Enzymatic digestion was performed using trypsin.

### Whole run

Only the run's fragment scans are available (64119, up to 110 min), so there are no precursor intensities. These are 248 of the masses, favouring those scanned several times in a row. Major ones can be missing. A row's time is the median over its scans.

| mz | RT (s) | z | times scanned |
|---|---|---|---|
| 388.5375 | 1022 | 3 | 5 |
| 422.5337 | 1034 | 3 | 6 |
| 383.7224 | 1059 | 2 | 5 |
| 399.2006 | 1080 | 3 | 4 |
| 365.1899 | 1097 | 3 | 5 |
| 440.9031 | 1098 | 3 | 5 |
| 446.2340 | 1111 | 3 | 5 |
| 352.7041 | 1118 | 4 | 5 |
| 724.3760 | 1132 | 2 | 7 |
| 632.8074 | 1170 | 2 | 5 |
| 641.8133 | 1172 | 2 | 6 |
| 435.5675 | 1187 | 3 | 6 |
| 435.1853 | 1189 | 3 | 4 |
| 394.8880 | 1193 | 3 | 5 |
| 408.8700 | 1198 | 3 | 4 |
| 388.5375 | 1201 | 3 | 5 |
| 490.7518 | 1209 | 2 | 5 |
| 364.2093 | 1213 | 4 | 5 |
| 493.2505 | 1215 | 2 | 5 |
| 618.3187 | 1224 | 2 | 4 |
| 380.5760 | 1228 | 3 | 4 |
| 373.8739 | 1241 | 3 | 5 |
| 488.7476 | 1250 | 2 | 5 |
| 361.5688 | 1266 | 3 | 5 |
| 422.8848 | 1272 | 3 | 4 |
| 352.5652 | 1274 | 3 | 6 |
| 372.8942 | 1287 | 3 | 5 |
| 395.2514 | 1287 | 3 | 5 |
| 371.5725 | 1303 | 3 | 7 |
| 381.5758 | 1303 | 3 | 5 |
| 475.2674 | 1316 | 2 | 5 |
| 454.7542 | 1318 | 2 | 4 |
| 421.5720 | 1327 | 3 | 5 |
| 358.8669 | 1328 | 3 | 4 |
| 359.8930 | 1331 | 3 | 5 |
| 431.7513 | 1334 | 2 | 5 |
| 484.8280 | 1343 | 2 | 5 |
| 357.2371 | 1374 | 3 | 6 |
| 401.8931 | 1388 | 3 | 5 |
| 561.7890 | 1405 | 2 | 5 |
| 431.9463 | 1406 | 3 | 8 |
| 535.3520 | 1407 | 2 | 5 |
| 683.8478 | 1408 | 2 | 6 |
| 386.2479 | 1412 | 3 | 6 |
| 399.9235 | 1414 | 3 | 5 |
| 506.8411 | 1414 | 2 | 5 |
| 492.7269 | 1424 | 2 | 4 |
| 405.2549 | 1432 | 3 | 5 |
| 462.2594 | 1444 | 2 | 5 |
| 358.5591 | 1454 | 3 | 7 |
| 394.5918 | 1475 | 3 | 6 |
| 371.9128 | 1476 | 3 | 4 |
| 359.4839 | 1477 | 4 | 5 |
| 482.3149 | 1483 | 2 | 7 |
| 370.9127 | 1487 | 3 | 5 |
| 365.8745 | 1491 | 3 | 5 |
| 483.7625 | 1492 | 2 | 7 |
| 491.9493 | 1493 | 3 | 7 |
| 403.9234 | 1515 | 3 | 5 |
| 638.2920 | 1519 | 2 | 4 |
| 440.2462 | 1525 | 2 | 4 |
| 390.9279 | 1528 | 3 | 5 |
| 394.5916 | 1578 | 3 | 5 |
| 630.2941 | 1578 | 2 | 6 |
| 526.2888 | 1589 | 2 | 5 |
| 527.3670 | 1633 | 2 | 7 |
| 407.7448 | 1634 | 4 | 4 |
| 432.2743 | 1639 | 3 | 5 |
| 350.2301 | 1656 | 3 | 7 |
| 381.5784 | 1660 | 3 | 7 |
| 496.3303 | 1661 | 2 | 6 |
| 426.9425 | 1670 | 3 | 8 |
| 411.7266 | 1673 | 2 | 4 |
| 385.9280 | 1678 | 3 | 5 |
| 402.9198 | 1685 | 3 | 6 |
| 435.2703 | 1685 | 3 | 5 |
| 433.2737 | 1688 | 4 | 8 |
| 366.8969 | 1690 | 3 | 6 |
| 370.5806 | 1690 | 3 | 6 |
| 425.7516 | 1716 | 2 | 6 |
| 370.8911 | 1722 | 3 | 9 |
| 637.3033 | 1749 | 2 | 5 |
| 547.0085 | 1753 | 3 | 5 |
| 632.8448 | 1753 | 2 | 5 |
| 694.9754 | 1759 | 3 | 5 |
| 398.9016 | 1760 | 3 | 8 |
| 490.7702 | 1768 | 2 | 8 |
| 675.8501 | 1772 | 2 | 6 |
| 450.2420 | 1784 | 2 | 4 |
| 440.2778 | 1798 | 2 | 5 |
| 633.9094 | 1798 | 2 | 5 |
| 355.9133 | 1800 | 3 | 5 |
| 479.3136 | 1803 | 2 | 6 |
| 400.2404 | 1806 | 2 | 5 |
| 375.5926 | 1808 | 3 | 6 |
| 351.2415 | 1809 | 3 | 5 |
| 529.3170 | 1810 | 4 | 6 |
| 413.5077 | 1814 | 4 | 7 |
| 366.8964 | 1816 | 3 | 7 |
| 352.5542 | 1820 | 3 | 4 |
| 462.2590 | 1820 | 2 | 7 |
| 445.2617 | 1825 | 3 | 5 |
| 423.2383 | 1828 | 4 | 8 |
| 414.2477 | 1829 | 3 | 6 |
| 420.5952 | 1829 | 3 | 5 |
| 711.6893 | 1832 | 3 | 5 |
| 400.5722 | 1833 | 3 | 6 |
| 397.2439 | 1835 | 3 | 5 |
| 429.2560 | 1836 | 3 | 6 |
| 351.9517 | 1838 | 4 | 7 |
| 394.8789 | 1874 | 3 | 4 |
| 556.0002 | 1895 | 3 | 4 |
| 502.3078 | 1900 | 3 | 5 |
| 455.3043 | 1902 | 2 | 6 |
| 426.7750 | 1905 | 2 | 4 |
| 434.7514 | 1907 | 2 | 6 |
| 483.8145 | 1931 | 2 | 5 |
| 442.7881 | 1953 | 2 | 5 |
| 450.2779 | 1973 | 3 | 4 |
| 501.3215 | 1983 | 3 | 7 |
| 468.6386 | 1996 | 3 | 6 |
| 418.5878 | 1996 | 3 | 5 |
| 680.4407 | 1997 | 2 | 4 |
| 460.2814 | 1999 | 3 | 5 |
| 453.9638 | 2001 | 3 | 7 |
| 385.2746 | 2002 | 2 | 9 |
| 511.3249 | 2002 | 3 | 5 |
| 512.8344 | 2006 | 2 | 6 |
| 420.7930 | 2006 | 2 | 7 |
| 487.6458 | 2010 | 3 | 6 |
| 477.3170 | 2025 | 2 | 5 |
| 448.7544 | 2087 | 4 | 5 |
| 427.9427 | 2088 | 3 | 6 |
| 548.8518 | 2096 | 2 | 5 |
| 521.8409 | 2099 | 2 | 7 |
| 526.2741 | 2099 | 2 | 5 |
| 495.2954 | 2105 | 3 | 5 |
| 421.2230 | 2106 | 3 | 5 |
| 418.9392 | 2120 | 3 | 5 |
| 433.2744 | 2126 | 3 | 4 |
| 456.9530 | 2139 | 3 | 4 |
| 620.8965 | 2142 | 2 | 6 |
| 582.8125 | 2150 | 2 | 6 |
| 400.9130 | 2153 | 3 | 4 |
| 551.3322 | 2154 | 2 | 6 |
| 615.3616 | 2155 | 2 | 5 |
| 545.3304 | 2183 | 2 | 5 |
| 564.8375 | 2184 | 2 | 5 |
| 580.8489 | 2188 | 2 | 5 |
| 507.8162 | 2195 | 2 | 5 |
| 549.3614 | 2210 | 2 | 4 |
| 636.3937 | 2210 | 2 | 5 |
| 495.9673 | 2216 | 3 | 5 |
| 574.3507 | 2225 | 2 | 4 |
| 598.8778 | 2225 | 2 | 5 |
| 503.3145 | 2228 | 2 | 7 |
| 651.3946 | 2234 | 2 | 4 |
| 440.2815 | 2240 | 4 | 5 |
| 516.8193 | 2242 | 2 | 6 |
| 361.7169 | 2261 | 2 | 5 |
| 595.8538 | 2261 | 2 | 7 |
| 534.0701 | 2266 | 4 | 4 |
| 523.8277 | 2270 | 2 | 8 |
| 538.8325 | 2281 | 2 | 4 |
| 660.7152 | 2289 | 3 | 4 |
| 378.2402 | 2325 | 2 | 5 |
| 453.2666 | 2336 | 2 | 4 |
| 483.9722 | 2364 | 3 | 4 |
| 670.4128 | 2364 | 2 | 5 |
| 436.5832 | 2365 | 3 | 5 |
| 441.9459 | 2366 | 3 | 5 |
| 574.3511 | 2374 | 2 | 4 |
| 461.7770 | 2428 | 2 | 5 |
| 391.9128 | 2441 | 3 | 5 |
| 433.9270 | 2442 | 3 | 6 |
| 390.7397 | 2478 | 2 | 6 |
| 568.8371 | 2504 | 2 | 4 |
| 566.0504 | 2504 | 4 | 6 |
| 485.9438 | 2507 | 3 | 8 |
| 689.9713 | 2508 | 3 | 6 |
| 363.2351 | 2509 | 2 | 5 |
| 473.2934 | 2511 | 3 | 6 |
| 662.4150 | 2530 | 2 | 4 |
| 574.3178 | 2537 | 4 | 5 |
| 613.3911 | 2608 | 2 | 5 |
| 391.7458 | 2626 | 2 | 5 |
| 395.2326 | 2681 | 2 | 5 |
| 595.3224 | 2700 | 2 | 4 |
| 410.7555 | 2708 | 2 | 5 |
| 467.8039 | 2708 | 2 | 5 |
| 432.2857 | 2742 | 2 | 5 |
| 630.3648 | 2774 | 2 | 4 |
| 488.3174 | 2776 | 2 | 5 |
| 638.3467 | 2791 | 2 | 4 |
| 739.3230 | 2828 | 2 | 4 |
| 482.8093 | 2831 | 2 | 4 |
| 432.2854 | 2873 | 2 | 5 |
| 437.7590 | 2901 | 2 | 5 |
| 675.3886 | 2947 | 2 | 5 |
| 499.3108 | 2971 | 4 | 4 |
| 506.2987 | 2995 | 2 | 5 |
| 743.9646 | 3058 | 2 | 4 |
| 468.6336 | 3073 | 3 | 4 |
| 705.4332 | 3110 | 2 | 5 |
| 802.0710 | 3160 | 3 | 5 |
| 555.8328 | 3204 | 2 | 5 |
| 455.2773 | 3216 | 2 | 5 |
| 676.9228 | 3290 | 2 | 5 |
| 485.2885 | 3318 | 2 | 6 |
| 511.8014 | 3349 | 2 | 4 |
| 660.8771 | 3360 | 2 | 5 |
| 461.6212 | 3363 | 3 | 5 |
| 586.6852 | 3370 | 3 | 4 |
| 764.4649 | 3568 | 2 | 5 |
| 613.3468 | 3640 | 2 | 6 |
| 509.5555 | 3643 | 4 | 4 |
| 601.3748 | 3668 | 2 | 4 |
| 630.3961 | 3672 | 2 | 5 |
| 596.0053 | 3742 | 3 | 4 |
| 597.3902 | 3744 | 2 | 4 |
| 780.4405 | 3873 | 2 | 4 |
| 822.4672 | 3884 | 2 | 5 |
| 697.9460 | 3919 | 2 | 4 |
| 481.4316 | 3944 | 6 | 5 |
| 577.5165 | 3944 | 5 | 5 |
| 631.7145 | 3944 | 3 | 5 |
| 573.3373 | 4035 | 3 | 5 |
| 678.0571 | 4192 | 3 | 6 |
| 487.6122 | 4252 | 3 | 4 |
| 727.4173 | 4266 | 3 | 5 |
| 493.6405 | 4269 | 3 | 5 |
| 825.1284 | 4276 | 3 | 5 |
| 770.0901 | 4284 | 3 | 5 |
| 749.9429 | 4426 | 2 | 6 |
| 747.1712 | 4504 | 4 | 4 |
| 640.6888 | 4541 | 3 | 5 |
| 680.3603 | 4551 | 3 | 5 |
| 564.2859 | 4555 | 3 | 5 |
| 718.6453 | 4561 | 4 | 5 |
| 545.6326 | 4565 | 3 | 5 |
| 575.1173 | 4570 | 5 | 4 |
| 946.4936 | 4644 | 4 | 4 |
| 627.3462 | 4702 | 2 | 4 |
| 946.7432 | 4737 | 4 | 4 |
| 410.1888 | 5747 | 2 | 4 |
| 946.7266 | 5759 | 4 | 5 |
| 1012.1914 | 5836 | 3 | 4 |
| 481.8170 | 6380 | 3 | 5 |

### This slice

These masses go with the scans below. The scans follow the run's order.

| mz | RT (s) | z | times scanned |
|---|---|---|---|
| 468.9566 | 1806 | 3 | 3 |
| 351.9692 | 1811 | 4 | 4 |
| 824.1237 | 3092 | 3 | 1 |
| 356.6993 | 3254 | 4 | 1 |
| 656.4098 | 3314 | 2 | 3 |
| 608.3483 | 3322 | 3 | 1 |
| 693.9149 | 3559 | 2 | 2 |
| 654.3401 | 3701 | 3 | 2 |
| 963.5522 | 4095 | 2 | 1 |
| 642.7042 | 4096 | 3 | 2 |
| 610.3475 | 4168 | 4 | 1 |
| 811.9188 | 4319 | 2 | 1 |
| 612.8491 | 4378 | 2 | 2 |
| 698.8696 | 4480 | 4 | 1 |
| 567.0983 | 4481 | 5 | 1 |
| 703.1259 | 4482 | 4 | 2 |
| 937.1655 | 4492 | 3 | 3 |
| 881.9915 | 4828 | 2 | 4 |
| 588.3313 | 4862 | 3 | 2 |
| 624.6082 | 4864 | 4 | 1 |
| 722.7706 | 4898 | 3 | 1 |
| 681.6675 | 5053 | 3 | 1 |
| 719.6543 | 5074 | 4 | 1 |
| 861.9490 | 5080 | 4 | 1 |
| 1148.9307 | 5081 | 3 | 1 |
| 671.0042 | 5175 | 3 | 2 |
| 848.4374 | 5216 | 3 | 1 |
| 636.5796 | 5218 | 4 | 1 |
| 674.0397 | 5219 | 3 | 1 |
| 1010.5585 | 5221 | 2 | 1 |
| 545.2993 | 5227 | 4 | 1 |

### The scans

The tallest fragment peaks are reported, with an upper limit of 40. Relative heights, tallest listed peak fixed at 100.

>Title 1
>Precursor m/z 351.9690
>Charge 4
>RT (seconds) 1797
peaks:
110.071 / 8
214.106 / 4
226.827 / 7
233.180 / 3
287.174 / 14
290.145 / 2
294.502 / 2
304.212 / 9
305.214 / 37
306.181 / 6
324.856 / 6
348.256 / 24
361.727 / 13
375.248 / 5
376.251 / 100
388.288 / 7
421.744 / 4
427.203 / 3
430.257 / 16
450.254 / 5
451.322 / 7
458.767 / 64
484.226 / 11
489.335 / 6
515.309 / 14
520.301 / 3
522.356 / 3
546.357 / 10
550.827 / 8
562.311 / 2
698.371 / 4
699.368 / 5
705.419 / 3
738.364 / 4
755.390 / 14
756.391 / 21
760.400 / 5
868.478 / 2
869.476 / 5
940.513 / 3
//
Suggested sequence: (+304.21)-ALGHDRK(+304.21), probability 99%
Peak annotations: [(376.251, "b1"), (458.767, "y5(2+)"), (305.214, "whole tag"), (348.256, "a1"), (430.257, "y4(2+)"), (515.309, "y6(2+)"), (287.174, "y4(3+)"), (361.727, "y3(2+)"), (546.357, "b3"), (304.212, "y2(2+)"), (110.071, "Imm-H"), (451.322, "y1"), (489.335, "b2"), (306.181, "y5(3+)"), (450.254, "y5-NH3(2+)"), (421.744, "y4-NH3(2+)"), (705.419, "y3-NH3")]

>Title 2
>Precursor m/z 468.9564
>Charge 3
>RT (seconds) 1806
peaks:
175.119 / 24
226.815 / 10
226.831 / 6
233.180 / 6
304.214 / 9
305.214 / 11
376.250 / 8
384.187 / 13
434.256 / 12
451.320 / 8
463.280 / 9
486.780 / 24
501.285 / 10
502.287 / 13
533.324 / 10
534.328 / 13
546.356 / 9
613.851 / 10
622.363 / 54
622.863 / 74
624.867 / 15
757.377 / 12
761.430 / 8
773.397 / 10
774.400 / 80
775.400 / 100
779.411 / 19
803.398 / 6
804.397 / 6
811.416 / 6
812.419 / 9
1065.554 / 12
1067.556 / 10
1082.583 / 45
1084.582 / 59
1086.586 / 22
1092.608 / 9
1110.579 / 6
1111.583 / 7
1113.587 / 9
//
The same neutral mass as scan 1, in a different charge state and at about the same time. Shared peaks include that scan's b1, b3, y1 and y2(2+).
Suggested sequence: (+304.21)-ALGHDRK(+304.21), probability 90%
Peak annotations: [(305.214, "whole tag"), (463.280, "prec-NH3(3+)"), (304.214, "y2(2+)"), (546.356, "b3"), (451.320, "y1"), (376.250, "b1")]

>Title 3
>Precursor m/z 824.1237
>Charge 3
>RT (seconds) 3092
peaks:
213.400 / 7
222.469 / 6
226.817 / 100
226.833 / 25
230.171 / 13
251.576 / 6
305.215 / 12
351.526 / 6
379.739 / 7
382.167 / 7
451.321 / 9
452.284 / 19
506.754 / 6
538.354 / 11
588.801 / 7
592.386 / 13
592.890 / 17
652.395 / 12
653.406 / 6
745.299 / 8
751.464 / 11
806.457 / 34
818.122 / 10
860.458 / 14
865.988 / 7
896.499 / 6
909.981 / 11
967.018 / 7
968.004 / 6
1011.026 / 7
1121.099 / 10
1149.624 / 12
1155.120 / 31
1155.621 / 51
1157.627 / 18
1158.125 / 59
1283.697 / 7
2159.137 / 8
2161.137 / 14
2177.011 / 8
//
Suggested sequence: (+304.21)-FTSTGESASDK(+304.21)VNSK(+304.21), probability 90%
Peak annotations: [(452.284, "b1"), (592.890, "y5(2+) isotope"), (860.458, "b11(2+)"), (592.386, "y5(2+)"), (305.215, "whole tag"), (652.395, "y3"), (751.464, "y4"), (538.354, "y2"), (909.981, "b12(2+)"), (818.122, "prec-H2O(3+)"), (451.321, "y1"), (967.018, "b13(2+)")]

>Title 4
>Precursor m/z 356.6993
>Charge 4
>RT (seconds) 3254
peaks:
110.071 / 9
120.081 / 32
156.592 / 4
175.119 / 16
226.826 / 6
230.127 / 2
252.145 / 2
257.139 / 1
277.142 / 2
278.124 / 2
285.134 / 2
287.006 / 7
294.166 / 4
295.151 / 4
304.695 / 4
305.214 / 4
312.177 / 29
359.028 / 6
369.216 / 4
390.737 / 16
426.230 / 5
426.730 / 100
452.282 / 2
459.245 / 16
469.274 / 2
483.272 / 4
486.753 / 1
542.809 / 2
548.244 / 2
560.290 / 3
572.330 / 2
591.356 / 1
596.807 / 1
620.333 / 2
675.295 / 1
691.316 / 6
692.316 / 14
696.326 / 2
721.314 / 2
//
Suggested sequence: (+304.21)-FREDLFHR, probability 99%
Peak annotations: [(426.730, "b4(2+)"), (120.081, "Imm-F"), (312.177, "y2"), (459.245, "y3"), (175.119, "y1"), (110.071, "Imm-H"), (304.695, "b2(2+)"), (369.216, "b3(2+)"), (483.272, "b5(2+)"), (295.151, "y2-NH3"), (305.214, "whole tag"), (294.166, "y2-H2O"), (156.592, "y2(2+)"), (230.127, "y3(2+)"), (285.134, "int(FH)"), (452.282, "b1"), (572.330, "y4"), (486.753, "y7(2+)"), (257.139, "int(FH-CO)"), (591.356, "b2-NH3")]

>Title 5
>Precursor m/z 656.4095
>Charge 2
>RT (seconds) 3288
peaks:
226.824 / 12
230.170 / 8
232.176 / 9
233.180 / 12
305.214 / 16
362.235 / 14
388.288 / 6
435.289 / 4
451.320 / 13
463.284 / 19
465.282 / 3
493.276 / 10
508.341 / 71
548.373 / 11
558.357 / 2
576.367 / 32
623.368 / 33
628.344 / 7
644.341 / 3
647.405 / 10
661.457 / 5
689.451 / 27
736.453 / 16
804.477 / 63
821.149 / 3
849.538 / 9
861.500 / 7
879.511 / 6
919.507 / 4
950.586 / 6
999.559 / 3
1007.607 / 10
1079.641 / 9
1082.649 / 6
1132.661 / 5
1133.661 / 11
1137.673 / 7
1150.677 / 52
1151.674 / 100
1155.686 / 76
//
Suggested sequence: (+304.21)-GTLIDGK(+304.21), probability 99%
Peak annotations: [(508.341, "y2"), (804.477, "b5"), (623.368, "y3"), (576.367, "b3"), (689.451, "b4"), (463.284, "b2"), (305.214, "whole tag"), (736.453, "y4"), (362.235, "b1"), (451.320, "y1"), (548.373, "a3"), (647.405, "prec-H2O(2+)"), (849.538, "y5"), (861.500, "b6"), (950.586, "y6"), (661.457, "a4"), (435.289, "a2"), (558.357, "b3-H2O")]

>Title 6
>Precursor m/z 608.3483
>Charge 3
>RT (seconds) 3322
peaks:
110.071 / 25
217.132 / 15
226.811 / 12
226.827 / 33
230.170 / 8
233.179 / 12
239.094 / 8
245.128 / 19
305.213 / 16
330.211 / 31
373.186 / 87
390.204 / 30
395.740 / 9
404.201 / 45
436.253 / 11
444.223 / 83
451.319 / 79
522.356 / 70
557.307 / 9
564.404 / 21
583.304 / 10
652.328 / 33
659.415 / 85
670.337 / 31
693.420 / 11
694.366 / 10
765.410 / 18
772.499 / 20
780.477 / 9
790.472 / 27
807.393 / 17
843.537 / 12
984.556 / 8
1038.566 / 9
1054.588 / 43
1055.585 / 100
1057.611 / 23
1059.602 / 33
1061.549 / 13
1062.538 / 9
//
Suggested sequence: (+304.21)-YDSHLLPGGQK(+304.21), probability 99%
Peak annotations: [(451.319, "y1"), (404.201, "b4(2+)"), (652.328, "b3-H2O"), (670.337, "b3"), (790.472, "y5"), (110.071, "Imm-H"), (807.393, "b4"), (305.213, "whole tag"), (693.420, "y4"), (583.304, "b2"), (395.740, "y5(2+)")]

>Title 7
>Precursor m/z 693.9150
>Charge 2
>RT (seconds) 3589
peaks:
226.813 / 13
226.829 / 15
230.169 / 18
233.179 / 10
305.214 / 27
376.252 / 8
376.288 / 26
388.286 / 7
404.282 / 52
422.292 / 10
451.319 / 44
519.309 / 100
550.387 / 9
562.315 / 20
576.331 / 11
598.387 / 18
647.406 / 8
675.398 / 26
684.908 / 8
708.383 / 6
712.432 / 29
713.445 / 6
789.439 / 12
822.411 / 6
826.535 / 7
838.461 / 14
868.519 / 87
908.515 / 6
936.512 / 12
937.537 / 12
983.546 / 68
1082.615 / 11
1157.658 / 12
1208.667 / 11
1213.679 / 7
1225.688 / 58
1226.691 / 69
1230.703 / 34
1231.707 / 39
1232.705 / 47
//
Suggested sequence: (+304.21)-VN(+0.98)GVNFK(+304.21), probability 99%
Peak annotations: [(519.309, "b2"), (868.519, "y5"), (983.546, "y6"), (404.282, "b1"), (451.319, "y1"), (712.432, "y3"), (305.214, "whole tag"), (675.398, "b4"), (376.288, "a1"), (598.387, "y2"), (936.512, "b6"), (789.439, "b5"), (576.331, "b3"), (647.406, "a4"), (684.908, "prec-H2O(2+)"), (908.515, "a6")]

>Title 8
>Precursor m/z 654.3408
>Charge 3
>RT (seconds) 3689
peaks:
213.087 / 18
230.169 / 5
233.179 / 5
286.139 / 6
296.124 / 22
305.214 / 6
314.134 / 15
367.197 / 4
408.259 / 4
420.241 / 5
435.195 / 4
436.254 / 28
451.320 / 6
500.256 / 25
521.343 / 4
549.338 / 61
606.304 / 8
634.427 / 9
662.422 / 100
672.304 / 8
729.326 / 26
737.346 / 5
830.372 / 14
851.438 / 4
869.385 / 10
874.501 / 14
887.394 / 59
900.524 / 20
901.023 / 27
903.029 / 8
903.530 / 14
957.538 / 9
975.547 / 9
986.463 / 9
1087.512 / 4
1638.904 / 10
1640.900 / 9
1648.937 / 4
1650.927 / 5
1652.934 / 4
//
Suggested sequence: (+304.21)-MLLPDTVGTGGDSHTR, probability 99%
Peak annotations: [(662.422, "b3"), (549.338, "b2"), (887.394, "y9"), (436.254, "b1"), (729.326, "y7"), (500.256, "y4"), (296.124, "int(PDT-H2O)"), (213.087, "int(PD)"), (314.134, "int(PDT)"), (874.501, "b5"), (830.372, "y8"), (869.385, "y9-H2O"), (634.427, "a3"), (957.538, "b6-H2O"), (986.463, "y10"), (975.547, "b6"), (672.304, "y6"), (305.214, "whole tag"), (435.195, "y9-H2O(2+)"), (521.343, "a2"), (408.259, "a1"), (1087.512, "y11")]

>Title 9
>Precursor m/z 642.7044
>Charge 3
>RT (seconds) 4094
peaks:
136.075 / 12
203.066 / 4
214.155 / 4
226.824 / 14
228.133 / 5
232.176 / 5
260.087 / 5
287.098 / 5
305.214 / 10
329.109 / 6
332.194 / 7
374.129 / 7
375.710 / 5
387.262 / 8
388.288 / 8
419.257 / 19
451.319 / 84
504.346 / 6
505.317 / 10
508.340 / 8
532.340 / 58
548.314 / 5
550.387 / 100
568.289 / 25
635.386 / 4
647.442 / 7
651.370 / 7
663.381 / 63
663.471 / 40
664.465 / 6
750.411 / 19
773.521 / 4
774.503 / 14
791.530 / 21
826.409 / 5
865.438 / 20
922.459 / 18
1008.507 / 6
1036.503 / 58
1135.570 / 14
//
Suggested sequence: (+304.21)-NLMSDGNVQIVK(+304.21), probability 99%
Peak annotations: [(550.387, "y2"), (451.319, "y1"), (663.381, "b3"), (1036.503, "b7"), (532.340, "b2"), (663.471, "y3"), (791.530, "y4"), (865.438, "b5"), (750.411, "b4"), (419.257, "b1"), (922.459, "b6"), (774.503, "y4-NH3"), (1135.570, "b8"), (305.214, "whole tag"), (374.129, "int(SDGN)"), (504.346, "a2"), (1008.507, "a7"), (287.098, "int(DGN)"), (228.133, "int(VQ)"), (260.087, "int(SDG)"), (635.386, "a3"), (203.066, "int(SD)"), (773.521, "y4-H2O")]

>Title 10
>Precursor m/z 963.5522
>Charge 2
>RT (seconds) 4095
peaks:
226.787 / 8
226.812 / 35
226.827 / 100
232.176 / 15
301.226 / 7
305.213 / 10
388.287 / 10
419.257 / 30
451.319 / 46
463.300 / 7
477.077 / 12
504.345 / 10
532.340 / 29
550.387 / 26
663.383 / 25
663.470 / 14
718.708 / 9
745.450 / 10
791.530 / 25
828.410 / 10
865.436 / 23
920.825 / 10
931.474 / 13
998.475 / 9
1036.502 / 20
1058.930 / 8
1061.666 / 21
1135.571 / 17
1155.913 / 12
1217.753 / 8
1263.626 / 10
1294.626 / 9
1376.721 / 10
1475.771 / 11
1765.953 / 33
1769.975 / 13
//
The same neutral mass as scan 9, at another charge and at about the same time. Recurring here: that scan's b3, b5, b7, b8, y1, y2, y3 and y4.
Suggested sequence: (+304.21)-NLMSDGNVQIVK(+304.21), probability 99%
Peak annotations: [(451.319, "y1"), (419.257, "b1"), (532.340, "b2"), (550.387, "y2"), (791.530, "y4"), (663.383, "b3"), (865.436, "b5"), (1061.666, "y7"), (1036.502, "b7"), (1135.571, "b8"), (663.470, "y3"), (1475.771, "b11"), (1376.721, "b10"), (504.345, "a2"), (305.213, "whole tag"), (1263.626, "b9")]

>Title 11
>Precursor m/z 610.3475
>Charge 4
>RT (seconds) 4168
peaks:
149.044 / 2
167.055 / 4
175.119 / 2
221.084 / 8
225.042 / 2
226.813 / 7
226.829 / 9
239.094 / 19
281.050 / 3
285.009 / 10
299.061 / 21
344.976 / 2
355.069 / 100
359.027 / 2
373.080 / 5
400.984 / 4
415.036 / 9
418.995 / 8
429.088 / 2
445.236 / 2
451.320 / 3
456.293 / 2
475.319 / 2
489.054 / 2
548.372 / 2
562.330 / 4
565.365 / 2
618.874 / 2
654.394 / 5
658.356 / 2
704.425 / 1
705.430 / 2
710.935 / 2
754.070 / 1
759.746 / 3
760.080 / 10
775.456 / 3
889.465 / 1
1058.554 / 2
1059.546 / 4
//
Suggested sequence: (+304.21)-SSK(+304.21)PDLAIEVAMEAGRR, probability 90%
Peak annotations: [(654.394, "b7(2+)"), (562.330, "b5(2+)"), (775.456, "b9(2+)"), (618.874, "b6(2+)"), (175.119, "y1"), (456.293, "b3(2+)"), (710.935, "b8(2+)"), (445.236, "y8(2+)"), (658.356, "y12(2+)"), (889.465, "y8")]

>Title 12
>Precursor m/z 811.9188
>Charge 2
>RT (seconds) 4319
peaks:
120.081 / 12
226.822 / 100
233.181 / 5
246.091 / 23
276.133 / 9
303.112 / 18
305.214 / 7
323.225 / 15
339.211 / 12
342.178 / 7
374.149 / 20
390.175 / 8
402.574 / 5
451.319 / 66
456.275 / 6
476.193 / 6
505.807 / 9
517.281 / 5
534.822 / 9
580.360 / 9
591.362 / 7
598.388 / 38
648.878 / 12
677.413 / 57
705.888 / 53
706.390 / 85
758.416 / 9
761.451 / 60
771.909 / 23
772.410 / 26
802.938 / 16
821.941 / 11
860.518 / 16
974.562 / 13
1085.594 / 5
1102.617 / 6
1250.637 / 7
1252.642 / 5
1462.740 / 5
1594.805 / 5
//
Suggested sequence: NMGAFQNVYFK(+304.21), probability 99%
Peak annotations: [(451.319, "y1"), (761.451, "y3"), (598.388, "y2"), (246.091, "b2"), (374.149, "b4"), (303.112, "b3"), (860.518, "y4"), (974.562, "y5"), (120.081, "Imm-F"), (276.133, "int(GAF)"), (390.175, "int(FQN)"), (305.214, "whole tag"), (342.178, "int(QNV)"), (1102.617, "y6"), (1085.594, "y6-NH3")]

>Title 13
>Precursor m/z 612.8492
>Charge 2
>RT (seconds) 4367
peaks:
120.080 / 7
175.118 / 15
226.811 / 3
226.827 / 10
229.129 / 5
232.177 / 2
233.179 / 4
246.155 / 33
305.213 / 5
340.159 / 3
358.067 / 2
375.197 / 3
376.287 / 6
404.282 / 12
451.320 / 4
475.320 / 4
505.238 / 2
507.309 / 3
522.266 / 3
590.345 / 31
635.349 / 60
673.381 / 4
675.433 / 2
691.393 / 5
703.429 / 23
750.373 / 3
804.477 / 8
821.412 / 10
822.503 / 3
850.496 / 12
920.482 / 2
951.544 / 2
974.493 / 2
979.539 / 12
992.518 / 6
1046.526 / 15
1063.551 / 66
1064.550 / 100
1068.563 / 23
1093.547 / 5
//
Suggested sequence: (+304.21)-VADLFEAR, probability 99%
Peak annotations: [(635.349, "y5"), (246.155, "y2"), (590.345, "b3"), (703.429, "b4"), (175.118, "y1"), (850.496, "b5"), (404.282, "b1"), (979.539, "b6"), (821.412, "y7"), (120.080, "Imm-F"), (376.287, "a1"), (229.129, "y2-NH3"), (305.213, "whole tag"), (475.320, "b2"), (750.373, "y6"), (822.503, "a5"), (522.266, "y4"), (375.197, "y3"), (505.238, "y4-NH3"), (951.544, "a6"), (675.433, "a4")]

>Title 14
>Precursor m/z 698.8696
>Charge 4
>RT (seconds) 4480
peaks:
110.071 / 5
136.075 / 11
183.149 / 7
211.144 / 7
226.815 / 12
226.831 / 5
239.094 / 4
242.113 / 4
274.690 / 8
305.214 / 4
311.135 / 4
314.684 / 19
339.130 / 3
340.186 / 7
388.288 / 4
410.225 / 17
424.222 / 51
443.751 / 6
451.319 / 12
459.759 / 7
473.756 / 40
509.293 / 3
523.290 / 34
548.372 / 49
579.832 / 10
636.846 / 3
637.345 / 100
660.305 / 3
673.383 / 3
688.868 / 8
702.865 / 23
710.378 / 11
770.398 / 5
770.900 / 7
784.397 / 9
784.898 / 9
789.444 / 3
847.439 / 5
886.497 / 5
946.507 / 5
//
Suggested sequence: (+304.21)-GQYGHVVIDMYPLEPGSN(-17.03)PK(+304.21), probability 70%
Peak annotations: [(637.345, "b9(2+)"), (424.222, "b5(2+)"), (548.372, "y2"), (473.756, "b6(2+)"), (523.290, "b7(2+)"), (702.865, "b10(2+)"), (314.684, "y3-NH3(2+)"), (451.319, "y1"), (710.378, "b4"), (136.075, "Imm-Y"), (579.832, "b8(2+)"), (784.898, "b11(2+) isotope"), (784.397, "b11(2+)"), (274.690, "y2(2+)"), (340.186, "int(PLE)"), (211.144, "int(PL)"), (183.149, "int(PL-CO)"), (443.751, "y6(2+)"), (847.439, "b5"), (886.497, "y6"), (946.507, "b6"), (110.071, "Imm-H"), (242.113, "int(PGS)"), (305.214, "whole tag"), (789.444, "y5"), (339.130, "int(PGSN(-17.03))")]

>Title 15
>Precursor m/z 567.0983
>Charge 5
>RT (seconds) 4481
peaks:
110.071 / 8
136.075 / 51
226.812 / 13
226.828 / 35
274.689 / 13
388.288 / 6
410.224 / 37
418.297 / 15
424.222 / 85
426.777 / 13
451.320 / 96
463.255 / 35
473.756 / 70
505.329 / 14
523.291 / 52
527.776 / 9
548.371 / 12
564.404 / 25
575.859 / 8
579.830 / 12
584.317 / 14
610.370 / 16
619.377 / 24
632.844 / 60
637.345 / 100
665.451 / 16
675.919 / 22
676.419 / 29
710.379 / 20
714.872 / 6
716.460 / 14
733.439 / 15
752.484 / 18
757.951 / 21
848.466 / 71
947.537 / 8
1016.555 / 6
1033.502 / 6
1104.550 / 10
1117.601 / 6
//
Suggested sequence: (+304.21)-GQYGHVVIDMYPLEPGSNPK(+304.21) plus a sodium ion in place of a proton (+21.982 Da), site not determined, probability 90%
Peak annotations: [(637.345, "b9(2+)"), (451.320, "y1"), (424.222, "b5(2+)"), (473.756, "b6(2+)"), (632.844, "y9(2+)"), (523.291, "b7(2+)"), (136.075, "Imm-Y"), (710.379, "b4"), (584.317, "y8(2+)"), (274.689, "y2(2+)"), (548.371, "y2"), (579.830, "b8(2+)"), (527.776, "y7(2+)"), (110.071, "Imm-H"), (1033.502, "b16-NH3(2+)")]

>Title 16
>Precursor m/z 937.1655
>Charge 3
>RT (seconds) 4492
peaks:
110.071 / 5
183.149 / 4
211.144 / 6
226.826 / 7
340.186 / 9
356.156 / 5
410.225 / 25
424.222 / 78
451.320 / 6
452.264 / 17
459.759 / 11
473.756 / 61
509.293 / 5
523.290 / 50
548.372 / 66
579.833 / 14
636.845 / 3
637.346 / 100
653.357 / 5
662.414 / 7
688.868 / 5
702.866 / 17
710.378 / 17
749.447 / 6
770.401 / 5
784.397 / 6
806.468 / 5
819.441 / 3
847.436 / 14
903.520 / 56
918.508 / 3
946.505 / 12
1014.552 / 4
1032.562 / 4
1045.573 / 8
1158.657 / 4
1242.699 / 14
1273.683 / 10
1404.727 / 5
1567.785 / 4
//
Relative to scan 15, this peptide measures about 21.98 Da lighter. The peaks in common include that scan's b4, b5(2+), b6(2+), b7(2+), b8(2+), b9(2+), y1 and y2.
Suggested sequence: (+304.21)-GQYGHVVIDMYPLEPGSNPK(+304.21), probability 99%
Peak annotations: [(637.346, "b9(2+)"), (424.222, "b5(2+)"), (548.372, "y2"), (473.756, "b6(2+)"), (903.520, "y6"), (523.290, "b7(2+)"), (452.264, "y6(2+)"), (710.378, "b4"), (702.866, "b10(2+)"), (1242.699, "y9"), (579.833, "b8(2+)"), (847.436, "b5"), (946.505, "b6"), (1273.683, "b9"), (340.186, "int(PLE)"), (1045.573, "b7"), (662.414, "y3"), (784.397, "b11(2+)"), (451.320, "y1"), (211.144, "int(PL)"), (749.447, "y4"), (653.357, "b3"), (110.071, "Imm-H"), (806.468, "y5"), (356.156, "int(PGSN)"), (1404.727, "b10"), (1567.785, "b11"), (1158.657, "b8"), (183.149, "int(PL-CO)"), (1014.552, "y7-H2O"), (1032.562, "y7"), (819.441, "a5"), (918.508, "a6")]

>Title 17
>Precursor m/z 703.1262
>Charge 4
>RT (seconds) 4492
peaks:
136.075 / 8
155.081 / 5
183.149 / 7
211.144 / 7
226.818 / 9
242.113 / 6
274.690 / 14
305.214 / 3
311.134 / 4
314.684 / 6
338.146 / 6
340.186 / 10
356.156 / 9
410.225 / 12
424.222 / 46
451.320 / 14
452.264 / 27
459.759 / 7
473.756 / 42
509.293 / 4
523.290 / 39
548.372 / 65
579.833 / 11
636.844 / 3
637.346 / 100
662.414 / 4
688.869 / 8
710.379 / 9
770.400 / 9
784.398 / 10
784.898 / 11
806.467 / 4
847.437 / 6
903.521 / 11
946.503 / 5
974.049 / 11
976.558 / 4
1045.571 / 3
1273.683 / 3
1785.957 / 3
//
Same neutral mass as scan 16, at another charge and at about the same time. Recurring here: that scan's b9(2+), b11(2+), y1, y2, y3, y5, y6 and y6(2+).
Suggested sequence: (+304.21)-GQYGHVVIDMYPLEPGSNPK(+304.21), probability 99%
Peak annotations: [(637.346, "b9(2+)"), (548.372, "y2"), (424.222, "b5(2+)"), (473.756, "b6(2+)"), (523.290, "b7(2+)"), (452.264, "y6(2+)"), (274.690, "y2(2+)"), (451.320, "y1"), (903.521, "y6"), (784.898, "b11(2+) isotope"), (579.833, "b8(2+)"), (784.398, "b11(2+)"), (340.186, "int(PLE)"), (356.156, "int(PGSN)"), (710.379, "b4"), (136.075, "Imm-Y"), (183.149, "int(PL-CO)"), (211.144, "int(PL)"), (847.437, "b5"), (242.113, "int(PGS)"), (946.503, "b6"), (155.081, "int(PG)"), (806.467, "y5"), (662.414, "y3"), (1045.571, "b7"), (305.214, "whole tag"), (1273.683, "b9")]

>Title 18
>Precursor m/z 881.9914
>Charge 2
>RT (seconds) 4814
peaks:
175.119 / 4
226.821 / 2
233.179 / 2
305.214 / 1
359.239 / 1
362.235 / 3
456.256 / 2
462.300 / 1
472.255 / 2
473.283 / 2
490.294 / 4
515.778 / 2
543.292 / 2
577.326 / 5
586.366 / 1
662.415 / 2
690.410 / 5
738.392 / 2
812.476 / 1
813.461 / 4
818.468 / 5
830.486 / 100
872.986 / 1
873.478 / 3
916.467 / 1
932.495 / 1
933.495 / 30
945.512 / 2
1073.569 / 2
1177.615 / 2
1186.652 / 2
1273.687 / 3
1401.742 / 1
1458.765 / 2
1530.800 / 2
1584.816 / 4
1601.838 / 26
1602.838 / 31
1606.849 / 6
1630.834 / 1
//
Suggested sequence: (+304.21)-GQSLQDPFLNALR, probability 99%
Peak annotations: [(830.486, "y7"), (933.495, "b6"), (818.468, "b5"), (577.326, "b3"), (690.410, "b4"), (813.461, "y7-NH3"), (175.119, "y1"), (490.294, "b2"), (873.478, "prec-NH3(2+)"), (362.235, "b1"), (1273.687, "y11"), (1073.569, "y9"), (945.512, "y8"), (456.256, "y4-NH3"), (1186.652, "y10"), (543.292, "int(PFLNA)"), (1177.615, "b8"), (473.283, "y4"), (1458.765, "b11-NH3"), (662.415, "a4"), (472.255, "int(PFLN)"), (305.214, "whole tag"), (462.300, "a2"), (872.986, "prec-H2O(2+)"), (586.366, "y5"), (359.239, "y3"), (916.467, "b6-NH3"), (1401.742, "y12")]

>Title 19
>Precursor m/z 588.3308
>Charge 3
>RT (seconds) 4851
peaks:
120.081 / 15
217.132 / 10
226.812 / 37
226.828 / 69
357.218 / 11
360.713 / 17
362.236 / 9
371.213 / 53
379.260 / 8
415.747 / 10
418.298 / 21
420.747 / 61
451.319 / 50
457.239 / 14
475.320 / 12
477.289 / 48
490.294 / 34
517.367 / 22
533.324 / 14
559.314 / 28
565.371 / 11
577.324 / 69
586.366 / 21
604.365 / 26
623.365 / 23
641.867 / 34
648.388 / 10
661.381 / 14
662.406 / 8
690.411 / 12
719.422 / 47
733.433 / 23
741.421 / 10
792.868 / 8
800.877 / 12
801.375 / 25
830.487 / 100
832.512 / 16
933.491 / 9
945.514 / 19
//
Same neutral mass as scan 18, at another charge. Recurring here: scan 18's b1, b2, b3, b4, b6, y5, y7 and y8.
Suggested sequence: (+304.21)-GQSLQDPFLNALR, probability 99%
Peak annotations: [(830.487, "y7"), (577.324, "b3"), (490.294, "b2"), (559.314, "b3-H2O"), (733.433, "y6"), (586.366, "y5"), (945.514, "y8"), (120.081, "Imm-F"), (457.239, "int(QSLQ)"), (690.411, "b4"), (415.747, "y7(2+)"), (933.491, "b6"), (362.236, "b1")]

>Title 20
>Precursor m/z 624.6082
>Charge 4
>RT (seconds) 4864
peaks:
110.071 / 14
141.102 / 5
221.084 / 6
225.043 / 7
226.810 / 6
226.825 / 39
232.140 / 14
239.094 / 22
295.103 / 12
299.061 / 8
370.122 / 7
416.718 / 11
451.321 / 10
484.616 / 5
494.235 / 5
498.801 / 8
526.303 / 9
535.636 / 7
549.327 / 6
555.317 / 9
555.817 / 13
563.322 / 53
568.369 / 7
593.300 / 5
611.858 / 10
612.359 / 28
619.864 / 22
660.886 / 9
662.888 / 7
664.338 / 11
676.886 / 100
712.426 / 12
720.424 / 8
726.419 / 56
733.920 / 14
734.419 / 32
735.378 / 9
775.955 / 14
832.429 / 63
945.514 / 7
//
Suggested sequence: (+304.21)-DK(+304.21)SGEINVVIPAAVFDGR, probability 99%
Peak annotations: [(676.886, "b7(2+)"), (832.429, "y8"), (726.419, "b8(2+)"), (563.322, "b5(2+)"), (619.864, "b6(2+)"), (775.955, "b9(2+)"), (232.140, "y2"), (416.718, "y8(2+)"), (664.338, "y6"), (735.378, "y7"), (498.801, "b4(2+)"), (945.514, "y9"), (593.300, "y5"), (494.235, "y4")]

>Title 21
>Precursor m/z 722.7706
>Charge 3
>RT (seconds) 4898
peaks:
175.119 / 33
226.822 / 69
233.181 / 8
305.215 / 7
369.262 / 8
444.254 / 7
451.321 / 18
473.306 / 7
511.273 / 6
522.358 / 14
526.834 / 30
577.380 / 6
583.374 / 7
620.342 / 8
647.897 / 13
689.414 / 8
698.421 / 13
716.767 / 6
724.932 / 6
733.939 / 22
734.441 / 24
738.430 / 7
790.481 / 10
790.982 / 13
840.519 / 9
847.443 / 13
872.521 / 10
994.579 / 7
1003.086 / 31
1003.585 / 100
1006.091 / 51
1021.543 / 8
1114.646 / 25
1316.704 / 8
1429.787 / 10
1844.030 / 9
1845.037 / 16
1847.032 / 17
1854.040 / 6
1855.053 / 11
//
Suggested sequence: (+304.21)-K(+304.21)LSDLETAIVVVDR, probability 99%
Peak annotations: [(175.119, "y1"), (526.834, "b4(2+)"), (1114.646, "y10"), (734.441, "b8(2+) isotope"), (733.939, "b8(2+)"), (698.421, "b7(2+)"), (647.897, "b6(2+)"), (790.982, "b9(2+) isotope"), (790.481, "b9(2+)"), (1429.787, "y13"), (872.521, "y8"), (1316.704, "y12"), (369.262, "b1(2+)"), (689.414, "b7-H2O(2+)"), (305.215, "whole tag"), (583.374, "b5(2+)"), (716.767, "prec-H2O(3+)"), (724.932, "b8-H2O(2+)")]

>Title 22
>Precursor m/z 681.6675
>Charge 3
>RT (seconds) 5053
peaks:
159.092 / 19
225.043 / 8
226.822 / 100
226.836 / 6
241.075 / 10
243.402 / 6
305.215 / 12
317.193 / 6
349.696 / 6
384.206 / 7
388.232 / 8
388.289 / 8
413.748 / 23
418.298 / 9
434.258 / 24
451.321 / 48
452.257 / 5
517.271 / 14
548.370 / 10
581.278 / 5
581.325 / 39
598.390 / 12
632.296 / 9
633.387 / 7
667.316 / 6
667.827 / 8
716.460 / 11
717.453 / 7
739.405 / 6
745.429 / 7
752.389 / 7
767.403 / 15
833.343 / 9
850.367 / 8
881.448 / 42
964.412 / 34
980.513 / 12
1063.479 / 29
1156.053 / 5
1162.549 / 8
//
Suggested sequence: (+304.21)-EFWNVVNW(+31.99)DEAAAR, probability 90%
Peak annotations: [(881.448, "b4"), (581.325, "b2"), (964.412, "y8"), (1063.479, "y9"), (434.258, "b1"), (159.092, "Imm-W"), (767.403, "b3"), (517.271, "y5"), (305.215, "whole tag"), (980.513, "b5"), (632.296, "y6"), (833.343, "y7-NH3"), (1162.549, "y10"), (850.367, "y7"), (388.232, "y4"), (739.405, "a3"), (317.193, "y3")]

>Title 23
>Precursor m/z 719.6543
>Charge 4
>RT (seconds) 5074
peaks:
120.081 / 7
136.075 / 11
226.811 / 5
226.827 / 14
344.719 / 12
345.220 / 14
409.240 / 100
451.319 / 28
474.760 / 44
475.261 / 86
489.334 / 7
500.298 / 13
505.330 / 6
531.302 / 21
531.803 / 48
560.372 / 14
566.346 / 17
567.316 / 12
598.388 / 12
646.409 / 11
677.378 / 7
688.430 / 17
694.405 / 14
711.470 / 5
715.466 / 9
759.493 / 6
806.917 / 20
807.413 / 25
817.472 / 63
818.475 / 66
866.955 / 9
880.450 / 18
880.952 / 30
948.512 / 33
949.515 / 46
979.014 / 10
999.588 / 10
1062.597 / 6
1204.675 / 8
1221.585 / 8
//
Suggested sequence: (+304.21)-SLPIPNHYGVDDFPVIIQDK(+304.21), probability 90%
Peak annotations: [(880.952, "b13(2+) isotope"), (451.319, "y1"), (807.413, "b12(2+) isotope"), (806.917, "b12(2+)"), (880.450, "b13(2+)"), (566.346, "y2"), (694.405, "y3"), (136.075, "Imm-Y"), (715.466, "b4"), (677.378, "y3-NH3"), (120.081, "Imm-F"), (505.330, "b2")]

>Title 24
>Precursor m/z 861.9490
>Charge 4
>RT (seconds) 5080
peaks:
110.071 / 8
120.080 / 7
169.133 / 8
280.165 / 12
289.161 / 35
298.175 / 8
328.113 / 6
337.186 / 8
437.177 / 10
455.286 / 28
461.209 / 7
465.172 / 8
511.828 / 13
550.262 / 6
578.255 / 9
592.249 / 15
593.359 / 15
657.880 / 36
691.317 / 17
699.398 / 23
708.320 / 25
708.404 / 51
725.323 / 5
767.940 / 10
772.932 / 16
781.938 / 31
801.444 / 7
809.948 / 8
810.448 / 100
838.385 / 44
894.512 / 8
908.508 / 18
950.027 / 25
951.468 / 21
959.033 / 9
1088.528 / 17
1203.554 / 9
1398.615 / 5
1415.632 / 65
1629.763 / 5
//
Suggested sequence: (+304.21)-K(+304.21)GDIYETFGPVTIPDDHLFVMGDNR, probability 99%
Peak annotations: [(810.448, "b9(2+)"), (1415.632, "y12"), (708.404, "b7(2+)"), (838.385, "y7"), (657.880, "b6(2+)"), (289.161, "y2"), (781.938, "b8(2+)"), (455.286, "b3(2+)"), (708.320, "y12(2+)"), (950.027, "b12-H2O(2+)"), (699.398, "b7-H2O(2+)"), (951.468, "y8"), (908.508, "b11(2+)"), (1088.528, "y9"), (691.317, "y6"), (772.932, "b8-H2O(2+)"), (593.359, "b5(2+)"), (592.249, "y5"), (511.828, "b4(2+)"), (280.165, "int(PVT-H2O)"), (959.033, "b12(2+)"), (578.255, "int(PDDHL)"), (1203.554, "y10"), (465.172, "int(PDDH)"), (110.071, "Imm-H"), (298.175, "int(PVT)"), (801.444, "b9-H2O(2+)"), (120.080, "Imm-F"), (461.209, "y4"), (328.113, "int(PDD)"), (725.323, "int(PDDHLF)"), (1398.615, "y12-NH3"), (1629.763, "y14")]

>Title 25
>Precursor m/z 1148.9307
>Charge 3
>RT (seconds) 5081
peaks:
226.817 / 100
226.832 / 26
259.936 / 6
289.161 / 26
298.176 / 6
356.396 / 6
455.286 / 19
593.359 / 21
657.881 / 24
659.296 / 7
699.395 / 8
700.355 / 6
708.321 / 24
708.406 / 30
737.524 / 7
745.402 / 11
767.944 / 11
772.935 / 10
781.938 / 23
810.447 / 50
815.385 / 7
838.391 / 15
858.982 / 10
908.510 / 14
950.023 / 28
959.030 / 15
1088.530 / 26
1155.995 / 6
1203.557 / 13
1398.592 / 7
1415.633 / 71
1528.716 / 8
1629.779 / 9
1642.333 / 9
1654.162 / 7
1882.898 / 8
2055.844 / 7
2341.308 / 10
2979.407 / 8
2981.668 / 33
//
The same neutral mass as scan 24, at another charge and at about the same time. Recurring here: scan 24's b12(2+), y2, y7, y9, y10, y12, y12(2+) and y14.
Suggested sequence: (+304.21)-K(+304.21)GDIYETFGPVTIPDDHLFVMGDNR, probability 99%
Peak annotations: [(1415.633, "y12"), (810.447, "b9(2+)"), (708.406, "b7(2+)"), (950.023, "b12-H2O(2+)"), (1088.530, "y9"), (289.161, "y2"), (708.321, "y12(2+)"), (657.881, "b6(2+)"), (781.938, "b8(2+)"), (593.359, "b5(2+)"), (455.286, "b3(2+)"), (959.030, "b12(2+)"), (838.391, "y7"), (908.510, "b11(2+)"), (1203.557, "y10"), (772.935, "b8-H2O(2+)"), (858.982, "b10(2+)"), (1629.779, "y14"), (1528.716, "y13"), (699.395, "b7-H2O(2+)"), (1882.898, "y17"), (815.385, "y14(2+)"), (1398.592, "y12-NH3"), (737.524, "b1"), (298.176, "int(PVT)")]

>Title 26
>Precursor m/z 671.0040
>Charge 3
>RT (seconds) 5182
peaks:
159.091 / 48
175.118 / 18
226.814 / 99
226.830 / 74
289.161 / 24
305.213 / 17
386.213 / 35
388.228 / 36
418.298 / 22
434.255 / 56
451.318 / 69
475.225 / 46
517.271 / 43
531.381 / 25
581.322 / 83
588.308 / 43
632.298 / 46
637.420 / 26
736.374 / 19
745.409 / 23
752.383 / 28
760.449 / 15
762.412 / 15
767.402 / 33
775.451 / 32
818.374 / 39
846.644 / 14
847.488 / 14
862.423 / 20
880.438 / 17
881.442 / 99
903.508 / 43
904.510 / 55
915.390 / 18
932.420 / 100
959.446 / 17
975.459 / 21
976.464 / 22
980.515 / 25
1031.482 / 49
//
Against scan 22, this peptide measures about 31.99 Da lighter. Shared peaks include scan 22's b1, b2, b3, b4, b5, y4, y5 and y6. Moved by the same mass: that scan's y7 to 818.374, y8 to 932.420, y9 to 1031.482.
Suggested sequence: (+304.21)-EFWNVVNWDEAAAR, probability 99%
Peak annotations: [(932.420, "y8"), (881.442, "b4"), (581.322, "b2"), (434.255, "b1"), (1031.482, "y9"), (159.091, "Imm-W"), (632.298, "y6"), (517.271, "y5"), (818.374, "y7"), (388.228, "y4"), (767.402, "b3"), (980.515, "b5"), (915.390, "y8-NH3"), (175.118, "y1"), (305.213, "whole tag")]

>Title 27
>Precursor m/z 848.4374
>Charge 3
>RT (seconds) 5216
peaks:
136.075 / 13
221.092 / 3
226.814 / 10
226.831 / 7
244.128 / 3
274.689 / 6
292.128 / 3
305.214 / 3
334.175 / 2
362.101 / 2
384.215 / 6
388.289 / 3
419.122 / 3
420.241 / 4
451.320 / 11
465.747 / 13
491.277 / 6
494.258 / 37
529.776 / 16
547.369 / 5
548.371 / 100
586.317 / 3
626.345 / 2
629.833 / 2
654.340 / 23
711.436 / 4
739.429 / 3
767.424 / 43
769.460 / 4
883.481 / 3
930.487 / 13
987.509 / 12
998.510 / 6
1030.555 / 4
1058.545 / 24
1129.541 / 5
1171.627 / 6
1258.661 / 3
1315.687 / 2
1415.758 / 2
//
Suggested sequence: (+304.21)-DAYLYGALSGVMDDGYPK(+304.21), probability 99%
Peak annotations: [(548.371, "y2"), (767.424, "b4"), (1058.545, "b7"), (654.340, "b3"), (136.075, "Imm-Y"), (930.487, "b5"), (987.509, "b6"), (451.320, "y1"), (998.510, "y6"), (491.277, "b2"), (274.689, "y2(2+)"), (1171.627, "b8"), (1129.541, "y7"), (420.241, "b1"), (711.436, "y3"), (1030.555, "a7"), (221.092, "int(YG)"), (883.481, "y5"), (292.128, "int(YGA)"), (739.429, "a4"), (305.214, "whole tag"), (244.128, "int(SGV)"), (419.122, "int(MDDG)"), (1258.661, "b9"), (1315.687, "b10"), (362.101, "int(MDD)"), (626.345, "a3"), (334.175, "int(LYG)")]

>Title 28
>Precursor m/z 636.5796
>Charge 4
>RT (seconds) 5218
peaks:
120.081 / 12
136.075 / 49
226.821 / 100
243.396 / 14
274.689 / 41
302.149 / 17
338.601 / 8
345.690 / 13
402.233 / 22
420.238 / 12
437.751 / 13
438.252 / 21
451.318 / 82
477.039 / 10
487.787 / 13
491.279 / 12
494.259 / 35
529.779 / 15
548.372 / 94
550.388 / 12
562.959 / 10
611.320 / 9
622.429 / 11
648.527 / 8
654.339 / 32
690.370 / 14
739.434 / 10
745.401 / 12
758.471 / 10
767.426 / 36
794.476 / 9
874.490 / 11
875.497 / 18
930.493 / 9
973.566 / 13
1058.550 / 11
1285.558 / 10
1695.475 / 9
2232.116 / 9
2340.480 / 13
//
Same neutral mass as scan 27, at another charge and at about the same time. Shared peaks include scan 27's b2, b3, b4, b5, b7, y1, y2 and y2(2+).
Suggested sequence: (+304.21)-DAYLYGALSGVMDDGYPK(+304.21), probability 90%
Peak annotations: [(548.372, "y2"), (451.318, "y1"), (136.075, "Imm-Y"), (274.689, "y2(2+)"), (767.426, "b4"), (654.339, "b3"), (491.279, "b2"), (420.238, "b1"), (1058.550, "b7"), (739.434, "a4"), (930.493, "b5")]

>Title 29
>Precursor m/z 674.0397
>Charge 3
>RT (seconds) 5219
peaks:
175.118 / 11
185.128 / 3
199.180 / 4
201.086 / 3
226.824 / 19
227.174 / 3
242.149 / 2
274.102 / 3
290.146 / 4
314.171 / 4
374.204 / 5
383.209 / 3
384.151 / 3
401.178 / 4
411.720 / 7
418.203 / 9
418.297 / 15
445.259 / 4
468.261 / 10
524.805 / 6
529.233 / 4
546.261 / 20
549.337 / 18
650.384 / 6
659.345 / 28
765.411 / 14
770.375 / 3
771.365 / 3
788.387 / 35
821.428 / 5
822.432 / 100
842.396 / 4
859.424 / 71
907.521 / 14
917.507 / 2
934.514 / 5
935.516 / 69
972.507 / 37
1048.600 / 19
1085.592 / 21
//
Suggested sequence: (+304.21)-LMTDGILLAEIQQDR, probability 99%
Peak annotations: [(822.432, "b5"), (859.424, "y7"), (935.516, "b6"), (972.507, "y8"), (788.387, "y6"), (659.345, "y5"), (1085.592, "y9"), (546.261, "y4"), (1048.600, "b7"), (549.337, "b2"), (418.297, "b1"), (907.521, "a6"), (765.411, "b4"), (175.118, "y1"), (418.203, "y3"), (650.384, "b3"), (199.180, "int(IL-CO)"), (529.233, "y4-NH3"), (290.146, "y2"), (314.171, "int(LAE)"), (401.178, "y3-NH3"), (842.396, "y7-NH3"), (770.375, "y6-H2O"), (201.086, "int(AE)"), (185.128, "int(LA)"), (227.174, "int(IL)"), (771.365, "y6-NH3"), (274.102, "int(TDG)"), (242.149, "int(IQ)"), (917.507, "b6-H2O")]

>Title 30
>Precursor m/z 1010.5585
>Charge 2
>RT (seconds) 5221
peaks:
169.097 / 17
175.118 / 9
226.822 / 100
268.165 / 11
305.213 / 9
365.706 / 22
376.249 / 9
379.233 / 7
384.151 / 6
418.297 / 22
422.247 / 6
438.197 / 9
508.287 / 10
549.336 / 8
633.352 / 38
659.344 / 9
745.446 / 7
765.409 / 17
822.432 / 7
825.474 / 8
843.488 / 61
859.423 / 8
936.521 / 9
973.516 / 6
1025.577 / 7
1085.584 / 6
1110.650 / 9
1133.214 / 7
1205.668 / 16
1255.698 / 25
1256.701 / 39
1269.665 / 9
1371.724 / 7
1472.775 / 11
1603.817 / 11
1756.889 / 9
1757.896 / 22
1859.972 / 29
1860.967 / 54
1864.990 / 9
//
The same neutral mass as scan 29, in a different charge state and at about the same time. Shared peaks include that scan's b1, b2, b4, b5, y1, y5, y7 and y9.
Suggested sequence: (+304.21)-LMTDGILLAEIQQDR, probability 99%
Peak annotations: [(1255.698, "y11"), (418.297, "b1"), (765.409, "b4"), (659.344, "y5"), (175.118, "y1"), (305.213, "whole tag"), (859.423, "y7"), (549.336, "b2"), (822.432, "b5"), (1085.584, "y9")]

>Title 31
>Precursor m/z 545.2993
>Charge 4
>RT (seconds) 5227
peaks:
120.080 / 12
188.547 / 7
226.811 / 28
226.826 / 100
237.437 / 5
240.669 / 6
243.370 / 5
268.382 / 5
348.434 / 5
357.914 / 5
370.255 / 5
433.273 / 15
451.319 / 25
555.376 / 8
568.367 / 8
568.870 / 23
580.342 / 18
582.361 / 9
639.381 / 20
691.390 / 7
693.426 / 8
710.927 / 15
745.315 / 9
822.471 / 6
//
Suggested sequence: (+304.21)-QFIEGFEDGIVGMK(+304.21), probability 99%
Peak annotations: [(451.319, "y1"), (639.381, "y3"), (580.342, "b2"), (433.273, "b1"), (120.080, "Imm-F"), (582.361, "y2"), (693.426, "b3"), (822.471, "b4")]

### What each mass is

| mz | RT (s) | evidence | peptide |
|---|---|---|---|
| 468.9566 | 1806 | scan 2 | (+304.21)-ALGHDRK(+304.21) |
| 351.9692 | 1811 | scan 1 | (+304.21)-ALGHDRK(+304.21) |
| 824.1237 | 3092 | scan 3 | (+304.21)-FTSTGESASDK(+304.21)VNSK(+304.21) |
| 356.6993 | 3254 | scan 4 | (+304.21)-FREDLFHR |
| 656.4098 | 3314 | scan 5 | (+304.21)-GTLIDGK(+304.21) |
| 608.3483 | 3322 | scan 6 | (+304.21)-YDSHLLPGGQK(+304.21) |
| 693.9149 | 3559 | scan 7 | (+304.21)-VN(+0.98)GVNFK(+304.21) |
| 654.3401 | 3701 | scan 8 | (+304.21)-MLLPDTVGTGGDSHTR |
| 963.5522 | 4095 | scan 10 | (+304.21)-NLMSDGNVQIVK(+304.21) |
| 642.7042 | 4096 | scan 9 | (+304.21)-NLMSDGNVQIVK(+304.21) |
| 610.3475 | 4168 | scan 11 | (+304.21)-SSK(+304.21)PDLAIEVAMEAGRR |
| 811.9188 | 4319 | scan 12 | NMGAFQNVYFK(+304.21) |
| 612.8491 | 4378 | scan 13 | (+304.21)-VADLFEAR |
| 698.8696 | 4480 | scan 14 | (+304.21)-GQYGHVVIDMYPLEPGSN(-17.03)PK(+304.21) (uncertain) |
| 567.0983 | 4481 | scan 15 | (+304.21)-GQYGHVVIDMYPLEPGSNPK(+304.21) plus a sodium ion in place of a proton (+21.982 Da), site not determined |
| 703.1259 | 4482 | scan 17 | (+304.21)-GQYGHVVIDMYPLEPGSNPK(+304.21) |
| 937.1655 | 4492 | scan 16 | (+304.21)-GQYGHVVIDMYPLEPGSNPK(+304.21) |
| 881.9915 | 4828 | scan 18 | (+304.21)-GQSLQDPFLNALR |
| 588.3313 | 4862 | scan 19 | (+304.21)-GQSLQDPFLNALR |
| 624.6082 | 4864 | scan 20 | (+304.21)-DK(+304.21)SGEINVVIPAAVFDGR |
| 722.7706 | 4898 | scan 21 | (+304.21)-K(+304.21)LSDLETAIVVVDR |
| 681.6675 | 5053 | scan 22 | (+304.21)-EFWNVVNW(+31.99)DEAAAR |
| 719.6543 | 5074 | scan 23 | (+304.21)-SLPIPNHYGVDDFPVIIQDK(+304.21) |
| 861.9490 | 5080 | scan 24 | (+304.21)-K(+304.21)GDIYETFGPVTIPDDHLFVMGDNR |
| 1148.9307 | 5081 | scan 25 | (+304.21)-K(+304.21)GDIYETFGPVTIPDDHLFVMGDNR |
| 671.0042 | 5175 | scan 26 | (+304.21)-EFWNVVNWDEAAAR |
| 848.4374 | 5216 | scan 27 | (+304.21)-DAYLYGALSGVMDDGYPK(+304.21) |
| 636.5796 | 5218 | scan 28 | (+304.21)-DAYLYGALSGVMDDGYPK(+304.21) |
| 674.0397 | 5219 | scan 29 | (+304.21)-LMTDGILLAEIQQDR |
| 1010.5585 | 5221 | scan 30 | (+304.21)-LMTDGILLAEIQQDR |
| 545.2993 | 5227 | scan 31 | (+304.21)-QFIEGFEDGIVGMK(+304.21) |